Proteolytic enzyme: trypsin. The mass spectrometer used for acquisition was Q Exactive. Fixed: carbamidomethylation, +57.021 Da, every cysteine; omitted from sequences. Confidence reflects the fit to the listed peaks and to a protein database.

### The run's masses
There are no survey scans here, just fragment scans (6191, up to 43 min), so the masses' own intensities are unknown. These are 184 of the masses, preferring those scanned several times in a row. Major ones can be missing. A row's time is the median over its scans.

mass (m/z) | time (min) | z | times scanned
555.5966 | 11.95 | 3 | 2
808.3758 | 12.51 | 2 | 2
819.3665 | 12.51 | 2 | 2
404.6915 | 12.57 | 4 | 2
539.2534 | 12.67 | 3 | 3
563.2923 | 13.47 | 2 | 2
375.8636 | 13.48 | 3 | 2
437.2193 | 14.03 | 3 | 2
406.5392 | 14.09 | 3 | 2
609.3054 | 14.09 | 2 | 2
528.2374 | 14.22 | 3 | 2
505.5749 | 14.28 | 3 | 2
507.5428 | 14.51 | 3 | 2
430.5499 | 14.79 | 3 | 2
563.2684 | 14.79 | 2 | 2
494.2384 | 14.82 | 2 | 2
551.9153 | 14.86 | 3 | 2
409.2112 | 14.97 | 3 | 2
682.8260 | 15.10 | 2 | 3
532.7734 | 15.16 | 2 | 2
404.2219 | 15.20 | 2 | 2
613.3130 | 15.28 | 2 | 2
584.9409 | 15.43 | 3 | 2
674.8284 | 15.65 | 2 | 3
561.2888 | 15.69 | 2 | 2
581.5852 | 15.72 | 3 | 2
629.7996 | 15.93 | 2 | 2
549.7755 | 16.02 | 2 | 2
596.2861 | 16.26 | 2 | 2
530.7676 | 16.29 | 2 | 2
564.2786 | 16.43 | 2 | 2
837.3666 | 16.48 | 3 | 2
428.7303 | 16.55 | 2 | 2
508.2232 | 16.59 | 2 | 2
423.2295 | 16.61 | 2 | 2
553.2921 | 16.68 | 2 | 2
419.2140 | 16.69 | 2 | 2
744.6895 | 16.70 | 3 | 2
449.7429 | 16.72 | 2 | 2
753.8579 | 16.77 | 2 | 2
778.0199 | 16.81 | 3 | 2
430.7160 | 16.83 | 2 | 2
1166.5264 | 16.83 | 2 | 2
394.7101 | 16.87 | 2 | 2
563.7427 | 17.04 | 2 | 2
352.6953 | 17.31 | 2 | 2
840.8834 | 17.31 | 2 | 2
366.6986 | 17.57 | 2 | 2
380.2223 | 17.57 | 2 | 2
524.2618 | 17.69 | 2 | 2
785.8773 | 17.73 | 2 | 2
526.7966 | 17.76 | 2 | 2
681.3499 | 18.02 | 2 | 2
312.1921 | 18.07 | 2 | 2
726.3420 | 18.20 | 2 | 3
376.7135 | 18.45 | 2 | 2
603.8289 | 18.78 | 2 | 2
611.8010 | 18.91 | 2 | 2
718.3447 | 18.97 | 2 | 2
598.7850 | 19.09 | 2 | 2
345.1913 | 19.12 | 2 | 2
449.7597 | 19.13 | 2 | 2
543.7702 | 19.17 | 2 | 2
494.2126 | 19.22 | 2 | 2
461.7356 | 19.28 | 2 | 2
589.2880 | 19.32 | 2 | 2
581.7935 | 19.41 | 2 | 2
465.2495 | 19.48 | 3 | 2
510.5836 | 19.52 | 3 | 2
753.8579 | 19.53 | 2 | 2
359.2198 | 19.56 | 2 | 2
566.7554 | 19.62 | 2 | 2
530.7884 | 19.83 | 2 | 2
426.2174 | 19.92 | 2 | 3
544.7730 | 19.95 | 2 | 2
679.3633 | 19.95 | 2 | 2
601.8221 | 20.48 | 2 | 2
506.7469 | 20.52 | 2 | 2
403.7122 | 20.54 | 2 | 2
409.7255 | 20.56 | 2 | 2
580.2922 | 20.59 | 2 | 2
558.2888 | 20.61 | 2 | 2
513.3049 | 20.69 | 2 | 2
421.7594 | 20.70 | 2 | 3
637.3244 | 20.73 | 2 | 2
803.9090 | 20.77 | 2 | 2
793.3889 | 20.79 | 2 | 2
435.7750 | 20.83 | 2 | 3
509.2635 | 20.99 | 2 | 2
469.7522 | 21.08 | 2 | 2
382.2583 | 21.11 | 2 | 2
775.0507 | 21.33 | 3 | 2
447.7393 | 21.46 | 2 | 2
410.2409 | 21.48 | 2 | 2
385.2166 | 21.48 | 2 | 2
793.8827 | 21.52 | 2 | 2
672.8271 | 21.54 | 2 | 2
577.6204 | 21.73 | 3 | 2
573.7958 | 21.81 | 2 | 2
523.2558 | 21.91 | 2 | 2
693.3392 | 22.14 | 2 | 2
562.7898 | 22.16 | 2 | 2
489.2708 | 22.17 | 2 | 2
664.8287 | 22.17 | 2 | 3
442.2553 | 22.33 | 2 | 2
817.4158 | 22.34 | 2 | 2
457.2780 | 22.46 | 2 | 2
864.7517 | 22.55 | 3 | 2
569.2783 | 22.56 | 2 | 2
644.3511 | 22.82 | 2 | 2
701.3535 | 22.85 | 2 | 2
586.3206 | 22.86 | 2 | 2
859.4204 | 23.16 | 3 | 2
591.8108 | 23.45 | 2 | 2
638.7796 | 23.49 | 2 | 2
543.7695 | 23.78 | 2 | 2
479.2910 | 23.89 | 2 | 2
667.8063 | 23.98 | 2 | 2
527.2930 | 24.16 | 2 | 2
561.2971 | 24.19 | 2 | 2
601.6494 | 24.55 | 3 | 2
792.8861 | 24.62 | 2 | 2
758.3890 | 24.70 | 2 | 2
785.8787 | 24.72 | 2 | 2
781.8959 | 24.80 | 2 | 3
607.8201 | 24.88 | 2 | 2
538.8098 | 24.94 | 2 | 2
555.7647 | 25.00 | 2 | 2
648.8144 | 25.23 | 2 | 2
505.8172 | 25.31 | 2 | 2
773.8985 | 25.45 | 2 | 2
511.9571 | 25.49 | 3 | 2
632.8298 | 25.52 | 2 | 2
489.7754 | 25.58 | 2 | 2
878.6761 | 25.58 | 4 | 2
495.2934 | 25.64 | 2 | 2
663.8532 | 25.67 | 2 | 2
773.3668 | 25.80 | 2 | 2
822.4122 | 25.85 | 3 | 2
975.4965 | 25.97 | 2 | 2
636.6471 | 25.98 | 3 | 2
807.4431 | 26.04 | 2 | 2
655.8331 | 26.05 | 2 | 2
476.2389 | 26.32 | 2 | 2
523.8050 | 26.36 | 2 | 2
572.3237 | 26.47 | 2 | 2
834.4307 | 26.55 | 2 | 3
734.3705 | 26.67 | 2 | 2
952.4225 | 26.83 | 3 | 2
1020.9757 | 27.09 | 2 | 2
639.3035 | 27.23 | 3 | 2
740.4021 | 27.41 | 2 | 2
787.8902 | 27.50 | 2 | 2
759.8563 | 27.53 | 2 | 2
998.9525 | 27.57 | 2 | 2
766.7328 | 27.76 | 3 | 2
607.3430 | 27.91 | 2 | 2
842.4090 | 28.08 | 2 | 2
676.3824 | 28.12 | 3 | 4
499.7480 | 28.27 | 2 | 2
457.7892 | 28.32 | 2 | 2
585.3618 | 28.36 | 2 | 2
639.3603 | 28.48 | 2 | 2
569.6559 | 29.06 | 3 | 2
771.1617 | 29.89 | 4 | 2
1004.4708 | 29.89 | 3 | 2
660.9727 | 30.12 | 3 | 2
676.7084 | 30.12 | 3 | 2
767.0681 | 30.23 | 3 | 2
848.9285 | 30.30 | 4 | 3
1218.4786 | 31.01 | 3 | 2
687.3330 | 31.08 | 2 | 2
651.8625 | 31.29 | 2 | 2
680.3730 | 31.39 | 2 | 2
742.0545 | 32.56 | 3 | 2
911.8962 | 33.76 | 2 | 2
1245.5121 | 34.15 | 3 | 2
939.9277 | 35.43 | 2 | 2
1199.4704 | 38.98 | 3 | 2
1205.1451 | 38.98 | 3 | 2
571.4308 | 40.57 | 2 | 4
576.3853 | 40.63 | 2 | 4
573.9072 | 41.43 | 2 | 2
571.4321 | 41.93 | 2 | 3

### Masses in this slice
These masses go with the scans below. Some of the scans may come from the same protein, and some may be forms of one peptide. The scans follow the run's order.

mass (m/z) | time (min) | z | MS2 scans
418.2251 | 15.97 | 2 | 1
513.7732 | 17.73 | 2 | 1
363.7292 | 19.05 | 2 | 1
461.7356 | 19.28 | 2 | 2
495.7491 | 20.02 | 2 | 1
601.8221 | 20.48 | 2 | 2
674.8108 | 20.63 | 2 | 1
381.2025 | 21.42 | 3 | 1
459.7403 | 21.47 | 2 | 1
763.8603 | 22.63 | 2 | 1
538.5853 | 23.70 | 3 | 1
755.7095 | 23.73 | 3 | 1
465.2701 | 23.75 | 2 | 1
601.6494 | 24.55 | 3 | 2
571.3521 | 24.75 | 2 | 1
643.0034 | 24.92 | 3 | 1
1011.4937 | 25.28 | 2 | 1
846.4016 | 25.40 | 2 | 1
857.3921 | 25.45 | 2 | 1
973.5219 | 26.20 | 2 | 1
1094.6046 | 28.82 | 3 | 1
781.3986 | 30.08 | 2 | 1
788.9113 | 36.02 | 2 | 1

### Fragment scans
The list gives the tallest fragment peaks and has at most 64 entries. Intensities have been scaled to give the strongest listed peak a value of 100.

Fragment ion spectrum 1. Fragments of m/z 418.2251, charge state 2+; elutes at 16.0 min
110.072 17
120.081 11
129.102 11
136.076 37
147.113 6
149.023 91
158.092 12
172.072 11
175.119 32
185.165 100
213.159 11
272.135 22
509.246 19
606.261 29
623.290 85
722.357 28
Interpreted peaks: [(175.119, "y1"), (509.246, "y4"), (623.290, "y5"), (722.357, "y6"), (213.159, "b2"), (158.092, "y1-17"), (272.135, "y2-17"), (606.261, "y5-17"), (185.165, "a2"), (172.072, "int NG"), (136.076, "immonium Y")]
Suggested sequence: IVNGYNR, confident, 99%

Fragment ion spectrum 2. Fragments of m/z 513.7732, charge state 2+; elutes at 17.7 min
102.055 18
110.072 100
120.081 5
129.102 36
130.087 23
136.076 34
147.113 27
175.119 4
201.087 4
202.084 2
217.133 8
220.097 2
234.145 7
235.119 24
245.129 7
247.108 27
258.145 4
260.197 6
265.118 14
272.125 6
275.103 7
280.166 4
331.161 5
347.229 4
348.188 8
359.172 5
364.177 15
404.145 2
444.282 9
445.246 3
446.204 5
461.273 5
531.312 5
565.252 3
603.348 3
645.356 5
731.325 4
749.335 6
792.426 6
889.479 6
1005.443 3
Interpreted peaks: [(147.113, "y1"), (260.197, "y2"), (347.229, "y3"), (444.282, "y4"), (531.312, "y5"), (645.356, "y6"), (792.426, "y7"), (889.479, "y8"), (445.246, "y8(2+)"), (235.119, "b2"), (129.102, "y1-18"), (130.087, "y1-17"), (364.177, "b3-18"), (565.252, "b5-18"), (749.335, "b7-18"), (202.084, "int NS"), (217.133, "int PF-28"), (245.129, "int PF"), (272.125, "int SPS"), (359.172, "int PFN"), (446.204, "int PFNS"), (110.072, "immonium H"), (120.081, "immonium F")]
Suggested sequence: HPFNSPSLK, confident, 99%

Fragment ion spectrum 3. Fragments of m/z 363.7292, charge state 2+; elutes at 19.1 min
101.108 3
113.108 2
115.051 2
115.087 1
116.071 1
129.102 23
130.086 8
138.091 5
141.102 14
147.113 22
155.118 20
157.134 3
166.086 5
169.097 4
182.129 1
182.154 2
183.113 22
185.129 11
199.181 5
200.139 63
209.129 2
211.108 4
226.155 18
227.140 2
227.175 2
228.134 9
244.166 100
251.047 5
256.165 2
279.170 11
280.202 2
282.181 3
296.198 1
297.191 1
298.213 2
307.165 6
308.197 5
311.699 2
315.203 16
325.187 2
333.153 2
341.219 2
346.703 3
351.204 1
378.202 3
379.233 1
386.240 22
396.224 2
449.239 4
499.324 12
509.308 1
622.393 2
Interpreted peaks: [(147.113, "y1"), (244.166, "y2"), (315.203, "y3"), (386.240, "y4"), (499.324, "y5"), (228.134, "b2"), (341.219, "b3"), (129.102, "y1-18"), (130.086, "y1-17"), (226.155, "y2-18"), (227.140, "y2-17"), (297.191, "y3-18"), (211.108, "b2-17"), (200.139, "a2"), (141.102, "int AP-28"), (157.134, "int IA-28"), (169.097, "int AP"), (185.129, "int IA"), (199.181, "int LI-28"), (227.175, "int LI"), (256.165, "int IAA"), (298.213, "int LIA"), (101.108, "immonium K")]
Suggested sequence: NLIAAPK, probable, 95%

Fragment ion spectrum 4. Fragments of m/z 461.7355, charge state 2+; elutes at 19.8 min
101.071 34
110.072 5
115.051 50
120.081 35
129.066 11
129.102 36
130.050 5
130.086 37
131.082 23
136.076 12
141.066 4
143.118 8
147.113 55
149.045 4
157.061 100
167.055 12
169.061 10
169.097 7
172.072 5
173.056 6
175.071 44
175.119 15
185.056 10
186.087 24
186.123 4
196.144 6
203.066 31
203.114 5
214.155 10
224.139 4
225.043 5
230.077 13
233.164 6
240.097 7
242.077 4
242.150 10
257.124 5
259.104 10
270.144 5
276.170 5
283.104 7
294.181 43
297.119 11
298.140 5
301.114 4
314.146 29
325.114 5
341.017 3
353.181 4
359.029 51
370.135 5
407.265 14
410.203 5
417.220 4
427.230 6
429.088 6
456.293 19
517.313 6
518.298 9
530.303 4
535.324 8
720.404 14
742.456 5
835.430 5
Interpreted peaks: [(147.113, "y1"), (294.181, "y2"), (407.265, "y3"), (535.324, "y4"), (720.404, "y6"), (835.430, "y7"), (203.066, "b2"), (129.102, "y1-18"), (130.086, "y1-17"), (276.170, "y2-18"), (517.313, "y4-18"), (518.298, "y4-17"), (185.056, "b2-18"), (242.077, "b3-18"), (370.135, "b4-18"), (175.071, "a2"), (301.114, "int DGQ"), (314.146, "int GQQ"), (427.230, "int GQQL"), (101.071, "immonium Q"), (120.081, "immonium F")]
Suggested sequence: SDGQQLFK, confident, 99%

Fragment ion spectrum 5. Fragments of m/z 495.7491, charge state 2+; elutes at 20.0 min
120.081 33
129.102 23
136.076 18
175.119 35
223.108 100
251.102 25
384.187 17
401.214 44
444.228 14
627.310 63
Interpreted peaks: [(175.119, "y1"), (401.214, "y3"), (627.310, "y5"), (251.102, "b2"), (384.187, "y3-17"), (223.108, "a2"), (136.076, "immonium Y")]
Suggested sequence: SYIPEPER, confident, 98%

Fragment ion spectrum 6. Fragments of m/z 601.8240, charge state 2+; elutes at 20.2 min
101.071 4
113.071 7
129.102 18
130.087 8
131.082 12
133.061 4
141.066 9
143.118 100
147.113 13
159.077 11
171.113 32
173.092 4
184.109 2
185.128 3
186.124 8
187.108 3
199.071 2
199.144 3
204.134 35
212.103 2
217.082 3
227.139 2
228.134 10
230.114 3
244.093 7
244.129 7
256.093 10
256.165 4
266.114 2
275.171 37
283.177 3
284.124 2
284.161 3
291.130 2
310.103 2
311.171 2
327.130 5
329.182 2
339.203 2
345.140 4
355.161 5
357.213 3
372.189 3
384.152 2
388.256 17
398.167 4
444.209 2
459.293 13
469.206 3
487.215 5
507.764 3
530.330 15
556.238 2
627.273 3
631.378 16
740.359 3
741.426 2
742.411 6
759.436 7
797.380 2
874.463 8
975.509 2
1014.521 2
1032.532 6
Interpreted peaks: [(147.113, "y1"), (204.134, "y2"), (275.171, "y3"), (388.256, "y4"), (459.293, "y5"), (530.330, "y6"), (631.378, "y7"), (759.436, "y8"), (874.463, "y9"), (975.509, "y10"), (1032.532, "y11"), (171.113, "b2"), (228.134, "b3"), (329.182, "b4"), (444.209, "b5"), (129.102, "y1-18"), (130.087, "y1-17"), (186.124, "y2-18"), (187.108, "y2-17"), (741.426, "y8-18"), (742.411, "y8-17"), (1014.521, "y11-18"), (507.764, "y11-18(2+)"), (311.171, "b4-18"), (797.380, "b9-18"), (143.118, "a2"), (131.082, "int GT-28"), (141.066, "int GT-18"), (159.077, "int GT"), (173.092, "int TA"), (185.128, "int AL"), (199.071, "int TD-18"), (212.103, "int QT-18"), (217.082, "int TD"), (230.114, "int QT"), (244.093, "int DQ"), (244.129, "int TAA"), (256.165, "int AAL"), (327.130, "int TDQ-18"), (345.140, "int TDQ"), (357.213, "int TAAL"), (372.189, "int QTAA"), (101.071, "immonium Q")]
Suggested sequence: GLGTDQTAALAGK, confident, 99%

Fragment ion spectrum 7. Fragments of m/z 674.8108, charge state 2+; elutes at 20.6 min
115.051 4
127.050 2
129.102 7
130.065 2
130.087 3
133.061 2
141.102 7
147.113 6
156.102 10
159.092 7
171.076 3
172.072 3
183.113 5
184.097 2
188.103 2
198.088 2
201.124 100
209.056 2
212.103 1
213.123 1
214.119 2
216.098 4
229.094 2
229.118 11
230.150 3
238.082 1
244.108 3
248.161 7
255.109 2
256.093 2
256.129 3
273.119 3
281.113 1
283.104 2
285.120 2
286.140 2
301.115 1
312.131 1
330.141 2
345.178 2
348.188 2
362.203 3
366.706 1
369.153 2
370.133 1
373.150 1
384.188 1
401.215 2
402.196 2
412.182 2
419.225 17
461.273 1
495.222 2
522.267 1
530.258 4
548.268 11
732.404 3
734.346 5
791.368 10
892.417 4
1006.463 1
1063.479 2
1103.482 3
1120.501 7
Interpreted peaks: [(147.113, "y1"), (248.161, "y2"), (362.203, "y3"), (419.225, "y4"), (548.268, "y5"), (734.346, "y6"), (791.368, "y7"), (892.417, "y8"), (1006.463, "y9"), (1063.479, "y10"), (1120.501, "y11"), (229.118, "b2"), (286.140, "b3"), (129.102, "y1-18"), (130.087, "y1-17"), (230.150, "y2-18"), (345.178, "y3-17"), (401.215, "y4-18"), (402.196, "y4-17"), (530.258, "y5-18"), (495.222, "y9-17(2+)"), (1103.482, "y11-17"), (201.124, "a2"), (115.051, "int GG"), (172.072, "int GN"), (188.103, "int NT-28"), (198.088, "int NT-18"), (216.098, "int NT"), (229.094, "int GGN"), (244.108, "int GW"), (255.109, "int GNT-18"), (273.119, "int GNT"), (283.104, "int EGN-18"), (301.115, "int EGN"), (330.141, "int GGNT"), (373.150, "int GWE"), (159.092, "immonium W")]
Suggested sequence: DIGGNTGWEGNTK, confident, 99%

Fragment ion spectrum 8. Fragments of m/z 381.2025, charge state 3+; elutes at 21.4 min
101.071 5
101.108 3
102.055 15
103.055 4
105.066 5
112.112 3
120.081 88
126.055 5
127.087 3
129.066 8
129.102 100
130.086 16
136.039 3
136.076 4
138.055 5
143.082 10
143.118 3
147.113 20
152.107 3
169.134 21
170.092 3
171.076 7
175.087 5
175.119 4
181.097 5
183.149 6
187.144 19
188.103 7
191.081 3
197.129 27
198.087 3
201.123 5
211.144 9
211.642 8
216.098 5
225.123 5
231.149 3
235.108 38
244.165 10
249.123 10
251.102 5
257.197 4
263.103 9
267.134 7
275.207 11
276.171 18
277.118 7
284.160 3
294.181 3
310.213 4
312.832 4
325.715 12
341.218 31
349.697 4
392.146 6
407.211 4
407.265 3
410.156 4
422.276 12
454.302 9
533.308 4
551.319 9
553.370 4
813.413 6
Interpreted peaks: [(147.113, "y1"), (275.207, "y2"), (422.276, "y3"), (211.642, "y3(2+)"), (551.319, "y4"), (349.697, "y5(2+)"), (813.413, "y6"), (407.211, "y6(2+)"), (216.098, "b2"), (129.102, "y1-18"), (130.086, "y1-17"), (257.197, "y2-18"), (533.308, "y4-18"), (198.087, "b2-18"), (188.103, "a2"), (392.146, "int DFE"), (101.108, "immonium K"), (102.055, "immonium E"), (120.081, "immonium F")]
Suggested sequence: NTIDFEFKK, confident, 99%

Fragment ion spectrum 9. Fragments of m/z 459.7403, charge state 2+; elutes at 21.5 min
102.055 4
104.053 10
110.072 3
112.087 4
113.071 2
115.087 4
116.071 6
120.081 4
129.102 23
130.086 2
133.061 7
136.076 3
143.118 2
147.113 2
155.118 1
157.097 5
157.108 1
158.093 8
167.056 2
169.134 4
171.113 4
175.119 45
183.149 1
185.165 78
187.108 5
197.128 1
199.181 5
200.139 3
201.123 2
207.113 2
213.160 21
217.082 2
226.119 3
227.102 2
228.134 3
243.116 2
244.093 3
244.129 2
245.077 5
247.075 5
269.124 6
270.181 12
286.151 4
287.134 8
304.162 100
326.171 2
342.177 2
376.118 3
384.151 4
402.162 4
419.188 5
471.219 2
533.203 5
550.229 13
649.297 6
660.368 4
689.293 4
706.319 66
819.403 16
Interpreted peaks: [(175.119, "y1"), (304.162, "y2"), (419.188, "y3"), (550.229, "y4"), (649.297, "y5"), (706.319, "y6"), (819.403, "y7"), (213.160, "b2"), (270.181, "b3"), (157.108, "y1-18"), (158.093, "y1-17"), (286.151, "y2-18"), (287.134, "y2-17"), (402.162, "y3-17"), (533.203, "y4-17"), (689.293, "y6-17"), (185.165, "a2"), (129.102, "int GV-28"), (143.118, "int LG-28"), (157.097, "int GV"), (171.113, "int LG"), (217.082, "int DE-28"), (245.077, "int DE"), (247.075, "int MD"), (376.118, "int MDE"), (102.055, "immonium E"), (104.053, "immonium M"), (112.087, "immonium R-17")]
Suggested sequence: VLGVMDER, confident, 99%

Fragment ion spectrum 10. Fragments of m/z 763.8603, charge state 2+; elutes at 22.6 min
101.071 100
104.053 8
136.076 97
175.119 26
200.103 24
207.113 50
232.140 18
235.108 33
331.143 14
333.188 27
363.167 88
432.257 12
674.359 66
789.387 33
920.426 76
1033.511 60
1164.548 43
Interpreted peaks: [(175.119, "y1"), (232.140, "y2"), (333.188, "y3"), (432.257, "y4"), (674.359, "y6"), (789.387, "y7"), (920.426, "y8"), (1033.511, "y9"), (1164.548, "y10"), (235.108, "b2"), (363.167, "b3"), (207.113, "a2"), (200.103, "int AQ"), (331.143, "int AQM"), (101.071, "immonium Q"), (104.053, "immonium M"), (136.076, "immonium Y")]
Suggested sequence: YAQMIMDNQVTGR, confident, 99%

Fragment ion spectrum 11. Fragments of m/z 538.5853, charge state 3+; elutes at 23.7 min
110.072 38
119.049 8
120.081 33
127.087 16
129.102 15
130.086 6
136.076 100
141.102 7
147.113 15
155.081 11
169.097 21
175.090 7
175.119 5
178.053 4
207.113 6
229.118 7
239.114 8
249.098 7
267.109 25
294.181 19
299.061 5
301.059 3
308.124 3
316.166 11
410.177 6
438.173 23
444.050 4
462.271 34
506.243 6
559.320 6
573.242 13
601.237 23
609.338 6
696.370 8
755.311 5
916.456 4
Interpreted peaks: [(147.113, "y1"), (294.181, "y2"), (462.271, "y4"), (609.338, "y5"), (696.370, "y6"), (916.456, "y8"), (267.109, "b2"), (438.173, "b4"), (601.237, "b5"), (755.311, "b7"), (129.102, "y1-18"), (130.086, "y1-17"), (249.098, "b2-18"), (239.114, "a2"), (410.177, "a4"), (573.242, "a5"), (127.087, "int PG-28"), (141.102, "int PA-28"), (155.081, "int PG"), (169.097, "int PA"), (308.124, "int GYS"), (316.166, "int FPA"), (110.072, "immonium H"), (120.081, "immonium F"), (136.076, "immonium Y")]
Suggested sequence: HEGNYPGYSFPAFK, confident, 99%

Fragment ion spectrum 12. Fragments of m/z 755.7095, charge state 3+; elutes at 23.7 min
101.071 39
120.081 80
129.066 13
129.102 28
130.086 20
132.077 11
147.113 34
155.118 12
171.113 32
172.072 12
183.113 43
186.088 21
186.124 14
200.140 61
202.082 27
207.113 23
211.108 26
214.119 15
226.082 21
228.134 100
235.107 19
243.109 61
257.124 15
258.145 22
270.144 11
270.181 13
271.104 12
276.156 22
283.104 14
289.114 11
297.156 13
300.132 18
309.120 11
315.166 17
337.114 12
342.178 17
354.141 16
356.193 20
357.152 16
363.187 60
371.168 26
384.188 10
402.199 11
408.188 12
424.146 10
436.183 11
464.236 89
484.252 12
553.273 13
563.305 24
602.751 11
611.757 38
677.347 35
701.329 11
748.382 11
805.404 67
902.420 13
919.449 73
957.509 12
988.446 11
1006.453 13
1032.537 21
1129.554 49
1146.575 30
Interpreted peaks: [(147.113, "y1"), (276.156, "y2"), (363.187, "y3"), (464.236, "y4"), (563.305, "y5"), (677.347, "y6"), (748.382, "y7"), (805.404, "y8"), (919.449, "y9"), (1032.537, "y10"), (1146.575, "y11"), (228.134, "b2"), (356.193, "b3"), (484.252, "b5"), (1006.453, "b10"), (129.102, "y1-18"), (130.086, "y1-17"), (258.145, "y2-18"), (902.420, "y9-17"), (1129.554, "y11-17"), (211.108, "b2-17"), (553.273, "b6-18"), (701.329, "b7-17"), (988.446, "b10-18"), (200.140, "a2"), (129.066, "int GA"), (172.072, "int NG"), (186.088, "int QG"), (186.124, "int NV-28"), (202.082, "int SN"), (207.113, "int SF-28"), (214.119, "int NV"), (235.107, "int SF"), (243.109, "int NQ"), (257.124, "int QGA"), (271.104, "int SSN-18"), (289.114, "int SSN"), (297.156, "int SNI-18"), (300.132, "int NQG"), (315.166, "int SNI"), (342.178, "int NIN"), (357.152, "int NGAN"), (371.168, "int NQGA"), (402.199, "int SSNI"), (436.183, "int FSSN"), (101.071, "immonium Q"), (120.081, "immonium F")]
Suggested sequence: INQGASFSSNINLNGANVTSEK, confident, 99%

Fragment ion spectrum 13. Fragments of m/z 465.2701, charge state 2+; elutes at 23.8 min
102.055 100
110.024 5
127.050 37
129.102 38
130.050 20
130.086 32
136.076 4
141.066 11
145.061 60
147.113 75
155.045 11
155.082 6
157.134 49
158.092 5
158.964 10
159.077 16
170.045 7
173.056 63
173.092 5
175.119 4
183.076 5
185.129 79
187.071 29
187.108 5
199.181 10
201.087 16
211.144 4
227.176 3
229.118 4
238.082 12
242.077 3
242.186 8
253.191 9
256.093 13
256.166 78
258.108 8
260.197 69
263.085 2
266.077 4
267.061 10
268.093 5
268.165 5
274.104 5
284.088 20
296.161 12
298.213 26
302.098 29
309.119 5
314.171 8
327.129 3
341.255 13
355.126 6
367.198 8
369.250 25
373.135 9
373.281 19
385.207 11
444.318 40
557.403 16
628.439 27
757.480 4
Interpreted peaks: [(147.113, "y1"), (260.197, "y2"), (373.281, "y3"), (444.318, "y4"), (557.403, "y5"), (628.439, "y6"), (757.480, "y7"), (173.056, "b2"), (302.098, "b3"), (373.135, "b4"), (129.102, "y1-18"), (130.086, "y1-17"), (242.186, "y2-18"), (155.045, "b2-18"), (284.088, "b3-18"), (355.126, "b4-18"), (145.061, "a2"), (274.104, "a3"), (256.166, "int AIA"), (258.108, "int GEA"), (296.161, "int EAI-18"), (298.213, "int IAI"), (314.171, "int EAI"), (369.250, "int AIAI"), (385.207, "int EAIA"), (102.055, "immonium E")]
Suggested sequence: DGEAIAIIK, confident, 99%

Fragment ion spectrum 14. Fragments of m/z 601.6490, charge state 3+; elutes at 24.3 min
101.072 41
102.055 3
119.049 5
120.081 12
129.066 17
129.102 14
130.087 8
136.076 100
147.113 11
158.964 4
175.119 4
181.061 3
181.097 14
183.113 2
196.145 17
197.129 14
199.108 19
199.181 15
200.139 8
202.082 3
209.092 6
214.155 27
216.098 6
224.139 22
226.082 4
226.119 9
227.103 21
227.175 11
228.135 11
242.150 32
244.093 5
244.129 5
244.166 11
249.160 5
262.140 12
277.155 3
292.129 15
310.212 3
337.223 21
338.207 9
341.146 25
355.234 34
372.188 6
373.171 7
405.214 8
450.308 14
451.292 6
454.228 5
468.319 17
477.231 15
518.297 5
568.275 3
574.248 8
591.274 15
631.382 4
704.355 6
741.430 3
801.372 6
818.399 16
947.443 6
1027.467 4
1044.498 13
Interpreted peaks: [(147.113, "y1"), (262.140, "y2"), (477.231, "y4"), (591.274, "y5"), (704.355, "y6"), (818.399, "y7"), (947.443, "y8"), (1044.498, "y9"), (242.150, "b2"), (355.234, "b3"), (468.319, "b4"), (631.382, "b5"), (129.102, "y1-18"), (130.087, "y1-17"), (244.129, "y2-18"), (372.188, "y3-18"), (373.171, "y3-17"), (574.248, "y5-17"), (801.372, "y7-17"), (1027.467, "y9-17"), (224.139, "b2-18"), (337.223, "b3-18"), (338.207, "b3-17"), (450.308, "b4-18"), (451.292, "b4-17"), (741.430, "b6-18"), (101.072, "a1"), (214.155, "a2"), (199.108, "int PE-28"), (199.181, "int II-28"), (200.139, "int NL-28"), (202.082, "int NS"), (209.092, "int PE-18"), (216.098, "int SQ"), (226.082, "int EN-18"), (226.119, "int QP"), (227.103, "int PE"), (227.175, "int II"), (228.135, "int NL"), (244.093, "int EN"), (249.160, "int IY-28"), (277.155, "int IY"), (292.129, "int YQ"), (341.146, "int PEN"), (405.214, "int IYQ"), (454.228, "int PENL"), (518.297, "int IIYQ"), (568.275, "int PENLN"), (102.055, "immonium E"), (136.076, "immonium Y")]
Suggested sequence: QIIIYQPENLNSQDK, confident, 99%

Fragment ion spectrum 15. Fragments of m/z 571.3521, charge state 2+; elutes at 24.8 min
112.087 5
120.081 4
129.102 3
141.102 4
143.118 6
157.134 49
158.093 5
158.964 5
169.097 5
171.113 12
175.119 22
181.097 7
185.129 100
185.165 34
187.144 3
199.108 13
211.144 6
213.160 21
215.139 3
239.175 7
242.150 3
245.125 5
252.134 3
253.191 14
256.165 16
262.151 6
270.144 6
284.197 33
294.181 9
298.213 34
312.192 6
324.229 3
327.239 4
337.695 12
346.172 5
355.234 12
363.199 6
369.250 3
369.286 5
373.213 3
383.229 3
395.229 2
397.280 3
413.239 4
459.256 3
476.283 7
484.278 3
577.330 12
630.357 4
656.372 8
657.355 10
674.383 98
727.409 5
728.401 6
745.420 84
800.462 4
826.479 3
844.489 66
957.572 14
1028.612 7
Interpreted peaks: [(175.119, "y1"), (262.151, "y2"), (363.199, "y3"), (476.283, "y4"), (577.330, "y5"), (674.383, "y6"), (337.695, "y6(2+)"), (745.420, "y7"), (373.213, "y7(2+)"), (844.489, "y8"), (957.572, "y9"), (1028.612, "y10"), (185.129, "b2"), (298.213, "b3"), (397.280, "b4"), (158.093, "y1-17"), (245.125, "y2-17"), (346.172, "y3-17"), (459.256, "y4-17"), (656.372, "y6-18"), (657.355, "y6-17"), (727.409, "y7-18"), (728.401, "y7-17"), (826.479, "y8-18"), (157.134, "a2"), (369.286, "a4"), (141.102, "int AP-28"), (143.118, "int VA-28"), (169.097, "int AP"), (171.113, "int VA"), (181.097, "int PT-18"), (185.165, "int IV-28"), (187.144, "int TL-28"), (199.108, "int PT"), (213.160, "int IV"), (215.139, "int TL"), (252.134, "int APT-18"), (270.144, "int APT"), (284.197, "int AIV"), (294.181, "int PTL-18"), (312.192, "int PTL"), (355.234, "int AIVA"), (383.229, "int APTL"), (413.239, "int PTLT"), (112.087, "immonium R-17")]
Suggested sequence: LAIVAPTLTSR, confident, 99%

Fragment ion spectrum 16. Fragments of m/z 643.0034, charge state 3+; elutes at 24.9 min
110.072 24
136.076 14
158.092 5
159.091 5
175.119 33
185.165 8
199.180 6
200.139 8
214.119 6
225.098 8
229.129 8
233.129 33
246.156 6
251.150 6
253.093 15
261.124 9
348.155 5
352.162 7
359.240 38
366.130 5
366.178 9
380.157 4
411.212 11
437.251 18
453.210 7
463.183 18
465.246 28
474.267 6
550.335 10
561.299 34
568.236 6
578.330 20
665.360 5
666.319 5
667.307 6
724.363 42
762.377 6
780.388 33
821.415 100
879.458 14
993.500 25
Interpreted peaks: [(175.119, "y1"), (246.156, "y2"), (359.240, "y3"), (474.267, "y4"), (561.299, "y5"), (724.363, "y6"), (821.415, "y7"), (411.212, "y7(2+)"), (465.246, "b4"), (233.129, "b4(2+)"), (578.330, "b5"), (665.360, "b6"), (780.388, "b7"), (879.458, "b8"), (993.500, "b9"), (158.092, "y1-17"), (229.129, "y2-17"), (762.377, "b7-18"), (185.165, "a2"), (437.251, "a4"), (550.335, "a5"), (214.119, "int VN"), (225.098, "int DH-28"), (251.150, "int HI"), (253.093, "int DH"), (261.124, "int PY"), (348.155, "int PYS"), (352.162, "int VDH"), (366.130, "int YSD"), (366.178, "int DHI"), (453.210, "int DHIS"), (463.183, "int PYSD"), (110.072, "immonium H"), (136.076, "immonium Y")]
Suggested sequence: IVDHISDVNLPYSDIAR, confident, 99%

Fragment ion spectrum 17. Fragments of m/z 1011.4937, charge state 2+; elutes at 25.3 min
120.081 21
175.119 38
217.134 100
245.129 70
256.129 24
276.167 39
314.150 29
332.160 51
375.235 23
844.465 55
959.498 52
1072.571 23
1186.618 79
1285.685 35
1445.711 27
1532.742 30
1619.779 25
Interpreted peaks: [(175.119, "y1"), (276.167, "y2"), (375.235, "y3"), (844.465, "y7"), (959.498, "y8"), (1072.571, "y9"), (1186.618, "y10"), (1285.685, "y11"), (1445.711, "y12"), (1532.742, "y13"), (1619.779, "y14"), (256.129, "b3"), (217.134, "int PF-28"), (245.129, "int PF"), (314.150, "int PFS-18"), (332.160, "int PFS"), (120.081, "immonium F")]
Suggested sequence: SAPFSSCVNLDNNQLVTR, confident, 99%

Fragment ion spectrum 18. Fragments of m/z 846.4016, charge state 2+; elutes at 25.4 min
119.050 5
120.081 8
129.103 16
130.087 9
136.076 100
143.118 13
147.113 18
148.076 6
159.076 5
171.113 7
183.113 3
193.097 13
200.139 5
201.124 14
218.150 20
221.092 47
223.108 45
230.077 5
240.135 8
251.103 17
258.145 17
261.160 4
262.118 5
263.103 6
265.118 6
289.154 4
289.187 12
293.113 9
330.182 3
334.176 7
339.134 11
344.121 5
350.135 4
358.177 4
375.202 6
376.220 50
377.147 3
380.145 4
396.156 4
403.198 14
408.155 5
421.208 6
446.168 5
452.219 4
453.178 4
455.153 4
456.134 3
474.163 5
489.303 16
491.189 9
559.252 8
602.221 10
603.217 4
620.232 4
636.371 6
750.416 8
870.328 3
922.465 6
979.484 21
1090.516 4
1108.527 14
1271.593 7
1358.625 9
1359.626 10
Interpreted peaks: [(147.113, "y1"), (218.150, "y2"), (289.187, "y3"), (376.220, "y4"), (489.303, "y5"), (636.371, "y6"), (750.416, "y7"), (922.465, "y9"), (979.484, "y10"), (1108.527, "y11"), (1271.593, "y12"), (1358.625, "y13"), (221.092, "b2"), (334.176, "b3"), (421.208, "b4"), (129.103, "y1-18"), (130.087, "y1-17"), (200.139, "y2-18"), (201.124, "y2-17"), (1090.516, "y11-18"), (403.198, "b4-18"), (193.097, "a2"), (143.118, "int GI-28"), (159.076, "int SA"), (171.113, "int GI"), (223.108, "int SY-28"), (230.077, "int DN"), (240.135, "int GIS-18"), (251.103, "int SY"), (258.145, "int GIS"), (261.160, "int FI"), (262.118, "int NF"), (265.118, "int YE-28"), (293.113, "int YE"), (344.121, "int GGDN"), (350.135, "int YEG"), (375.202, "int NFI"), (377.147, "int DNF"), (380.145, "int SYE"), (120.081, "immonium F"), (136.076, "immonium Y"), (1359.626, "y13+i")]
Suggested sequence: YGISYEGGDNFISAAK, confident, 99%

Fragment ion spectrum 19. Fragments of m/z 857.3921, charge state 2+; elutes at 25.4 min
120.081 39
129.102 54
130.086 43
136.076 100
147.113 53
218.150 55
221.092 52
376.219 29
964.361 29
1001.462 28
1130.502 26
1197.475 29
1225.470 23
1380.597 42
Compared with scan 18, this peptide measures about 21.98 Da heavier. Recurring here: that scan's b2, y1, y2 and y4. Shifted by that mass: scan 18's y10 to 1001.462, y11 to 1130.502, y13 to 1380.597.
Interpreted peaks: [(147.113, "y1"), (218.150, "y2"), (376.219, "y4"), (1001.462, "y10"), (1130.502, "y11"), (1380.597, "y13"), (221.092, "b2"), (964.361, "b9"), (1225.470, "b11"), (129.102, "y1-18"), (130.086, "y1-17"), (1197.475, "a11"), (120.081, "immonium F"), (136.076, "immonium Y")]
Suggested sequence: YGISYEGGDNFISAAK plus a sodium ion in place of a proton (+21.982 Da), site not determined, probable, 90%

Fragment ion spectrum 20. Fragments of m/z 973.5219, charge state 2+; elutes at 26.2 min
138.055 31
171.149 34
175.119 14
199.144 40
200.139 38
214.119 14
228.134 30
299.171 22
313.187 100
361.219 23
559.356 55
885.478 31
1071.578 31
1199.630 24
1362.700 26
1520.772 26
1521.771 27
Interpreted peaks: [(175.119, "y1"), (361.219, "y3"), (559.356, "y5"), (885.478, "y8"), (1071.578, "y10"), (1199.630, "y11"), (1362.700, "y12"), (1520.772, "y14"), (199.144, "b2"), (313.187, "b3"), (171.149, "a2"), (200.139, "int NI-28"), (214.119, "int VN"), (228.134, "int NI"), (299.171, "int NIA"), (1521.771, "y14+i")]
Suggested sequence: VVNIASYQVSPNDVVSVR, confident, 99%

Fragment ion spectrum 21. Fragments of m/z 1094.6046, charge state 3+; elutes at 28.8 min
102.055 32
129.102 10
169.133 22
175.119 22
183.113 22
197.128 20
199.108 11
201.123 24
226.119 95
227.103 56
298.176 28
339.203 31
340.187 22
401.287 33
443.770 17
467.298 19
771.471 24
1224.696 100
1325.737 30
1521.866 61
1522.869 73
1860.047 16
Interpreted peaks: [(175.119, "y1"), (401.287, "y3"), (771.471, "y7"), (1224.696, "y11"), (1325.737, "y12"), (1521.866, "y14"), (1860.047, "y17"), (201.123, "b2"), (183.113, "b2-18"), (169.133, "int PV-28"), (197.128, "int PV"), (199.108, "int TP"), (226.119, "int PQ"), (227.103, "int EP"), (298.176, "int PVT"), (339.203, "int PQL"), (340.187, "int PEI"), (467.298, "int KPQL"), (102.055, "immonium E"), (1522.869, "y14+i")]
Suggested sequence: LSEPEIQFHNVKPQLPVTPENLAAIDLIR, probable, 90%

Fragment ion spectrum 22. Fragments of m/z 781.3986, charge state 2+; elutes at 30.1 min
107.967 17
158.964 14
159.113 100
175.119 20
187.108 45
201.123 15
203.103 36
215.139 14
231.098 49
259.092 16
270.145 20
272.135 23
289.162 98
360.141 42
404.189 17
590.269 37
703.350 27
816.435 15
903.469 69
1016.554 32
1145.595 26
Interpreted peaks: [(175.119, "y1"), (289.162, "y2"), (404.189, "y3"), (590.269, "y4"), (703.350, "y5"), (816.435, "y6"), (903.469, "y7"), (1016.554, "y8"), (1145.595, "y9"), (187.108, "b2"), (272.135, "y2-17"), (270.145, "b3-18"), (159.113, "a2"), (201.123, "int VT"), (203.103, "int TE-28"), (231.098, "int TE"), (259.092, "int EE"), (360.141, "int TEE")]
Suggested sequence: SVTEEISIIWDNR, possible, 50%; or SVTEEISLIWDNR, possible, 50%

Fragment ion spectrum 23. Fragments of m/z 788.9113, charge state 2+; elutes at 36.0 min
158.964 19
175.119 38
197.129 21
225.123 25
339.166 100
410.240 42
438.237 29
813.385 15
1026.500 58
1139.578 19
Interpreted peaks: [(175.119, "y1"), (813.385, "y6"), (1026.500, "y9"), (1139.578, "y10"), (225.123, "b2"), (339.166, "b3"), (438.237, "b4"), (197.129, "a2"), (410.240, "a4")]
Suggested sequence: [-17.0265]-QLNVIGGVYNVFDR, probable, 90%

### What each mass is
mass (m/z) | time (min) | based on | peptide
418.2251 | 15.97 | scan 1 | IVNGYNR
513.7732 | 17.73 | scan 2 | HPFNSPSLK
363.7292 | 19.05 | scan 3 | NLIAAPK
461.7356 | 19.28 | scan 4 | SDGQQLFK
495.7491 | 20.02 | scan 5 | SYIPEPER
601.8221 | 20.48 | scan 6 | GLGTDQTAALAGK
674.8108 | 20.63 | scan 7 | DIGGNTGWEGNTK
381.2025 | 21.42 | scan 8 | NTIDFEFKK
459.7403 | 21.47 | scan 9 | VLGVMDER
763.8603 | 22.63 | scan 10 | YAQMIMDNQVTGR
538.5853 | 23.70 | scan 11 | HEGNYPGYSFPAFK
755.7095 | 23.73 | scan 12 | INQGASFSSNINLNGANVTSEK
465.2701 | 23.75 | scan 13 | DGEAIAIIK
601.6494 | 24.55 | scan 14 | QIIIYQPENLNSQDK
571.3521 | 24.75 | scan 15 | LAIVAPTLTSR
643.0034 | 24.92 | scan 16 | IVDHISDVNLPYSDIAR
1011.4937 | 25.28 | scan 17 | SAPFSSCVNLDNNQLVTR
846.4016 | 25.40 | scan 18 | YGISYEGGDNFISAAK
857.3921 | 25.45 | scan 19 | YGISYEGGDNFISAAK, carrying a sodium ion in place of a proton (+21.982 Da) at an undetermined site
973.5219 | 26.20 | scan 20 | VVNIASYQVSPNDVVSVR
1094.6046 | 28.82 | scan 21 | LSEPEIQFHNVKPQLPVTPENLAAIDLIR
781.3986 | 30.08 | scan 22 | SVTEEISIIWDNR (I or L uncertain)
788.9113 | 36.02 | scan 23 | [-17.0265]-QLNVIGGVYNVFDR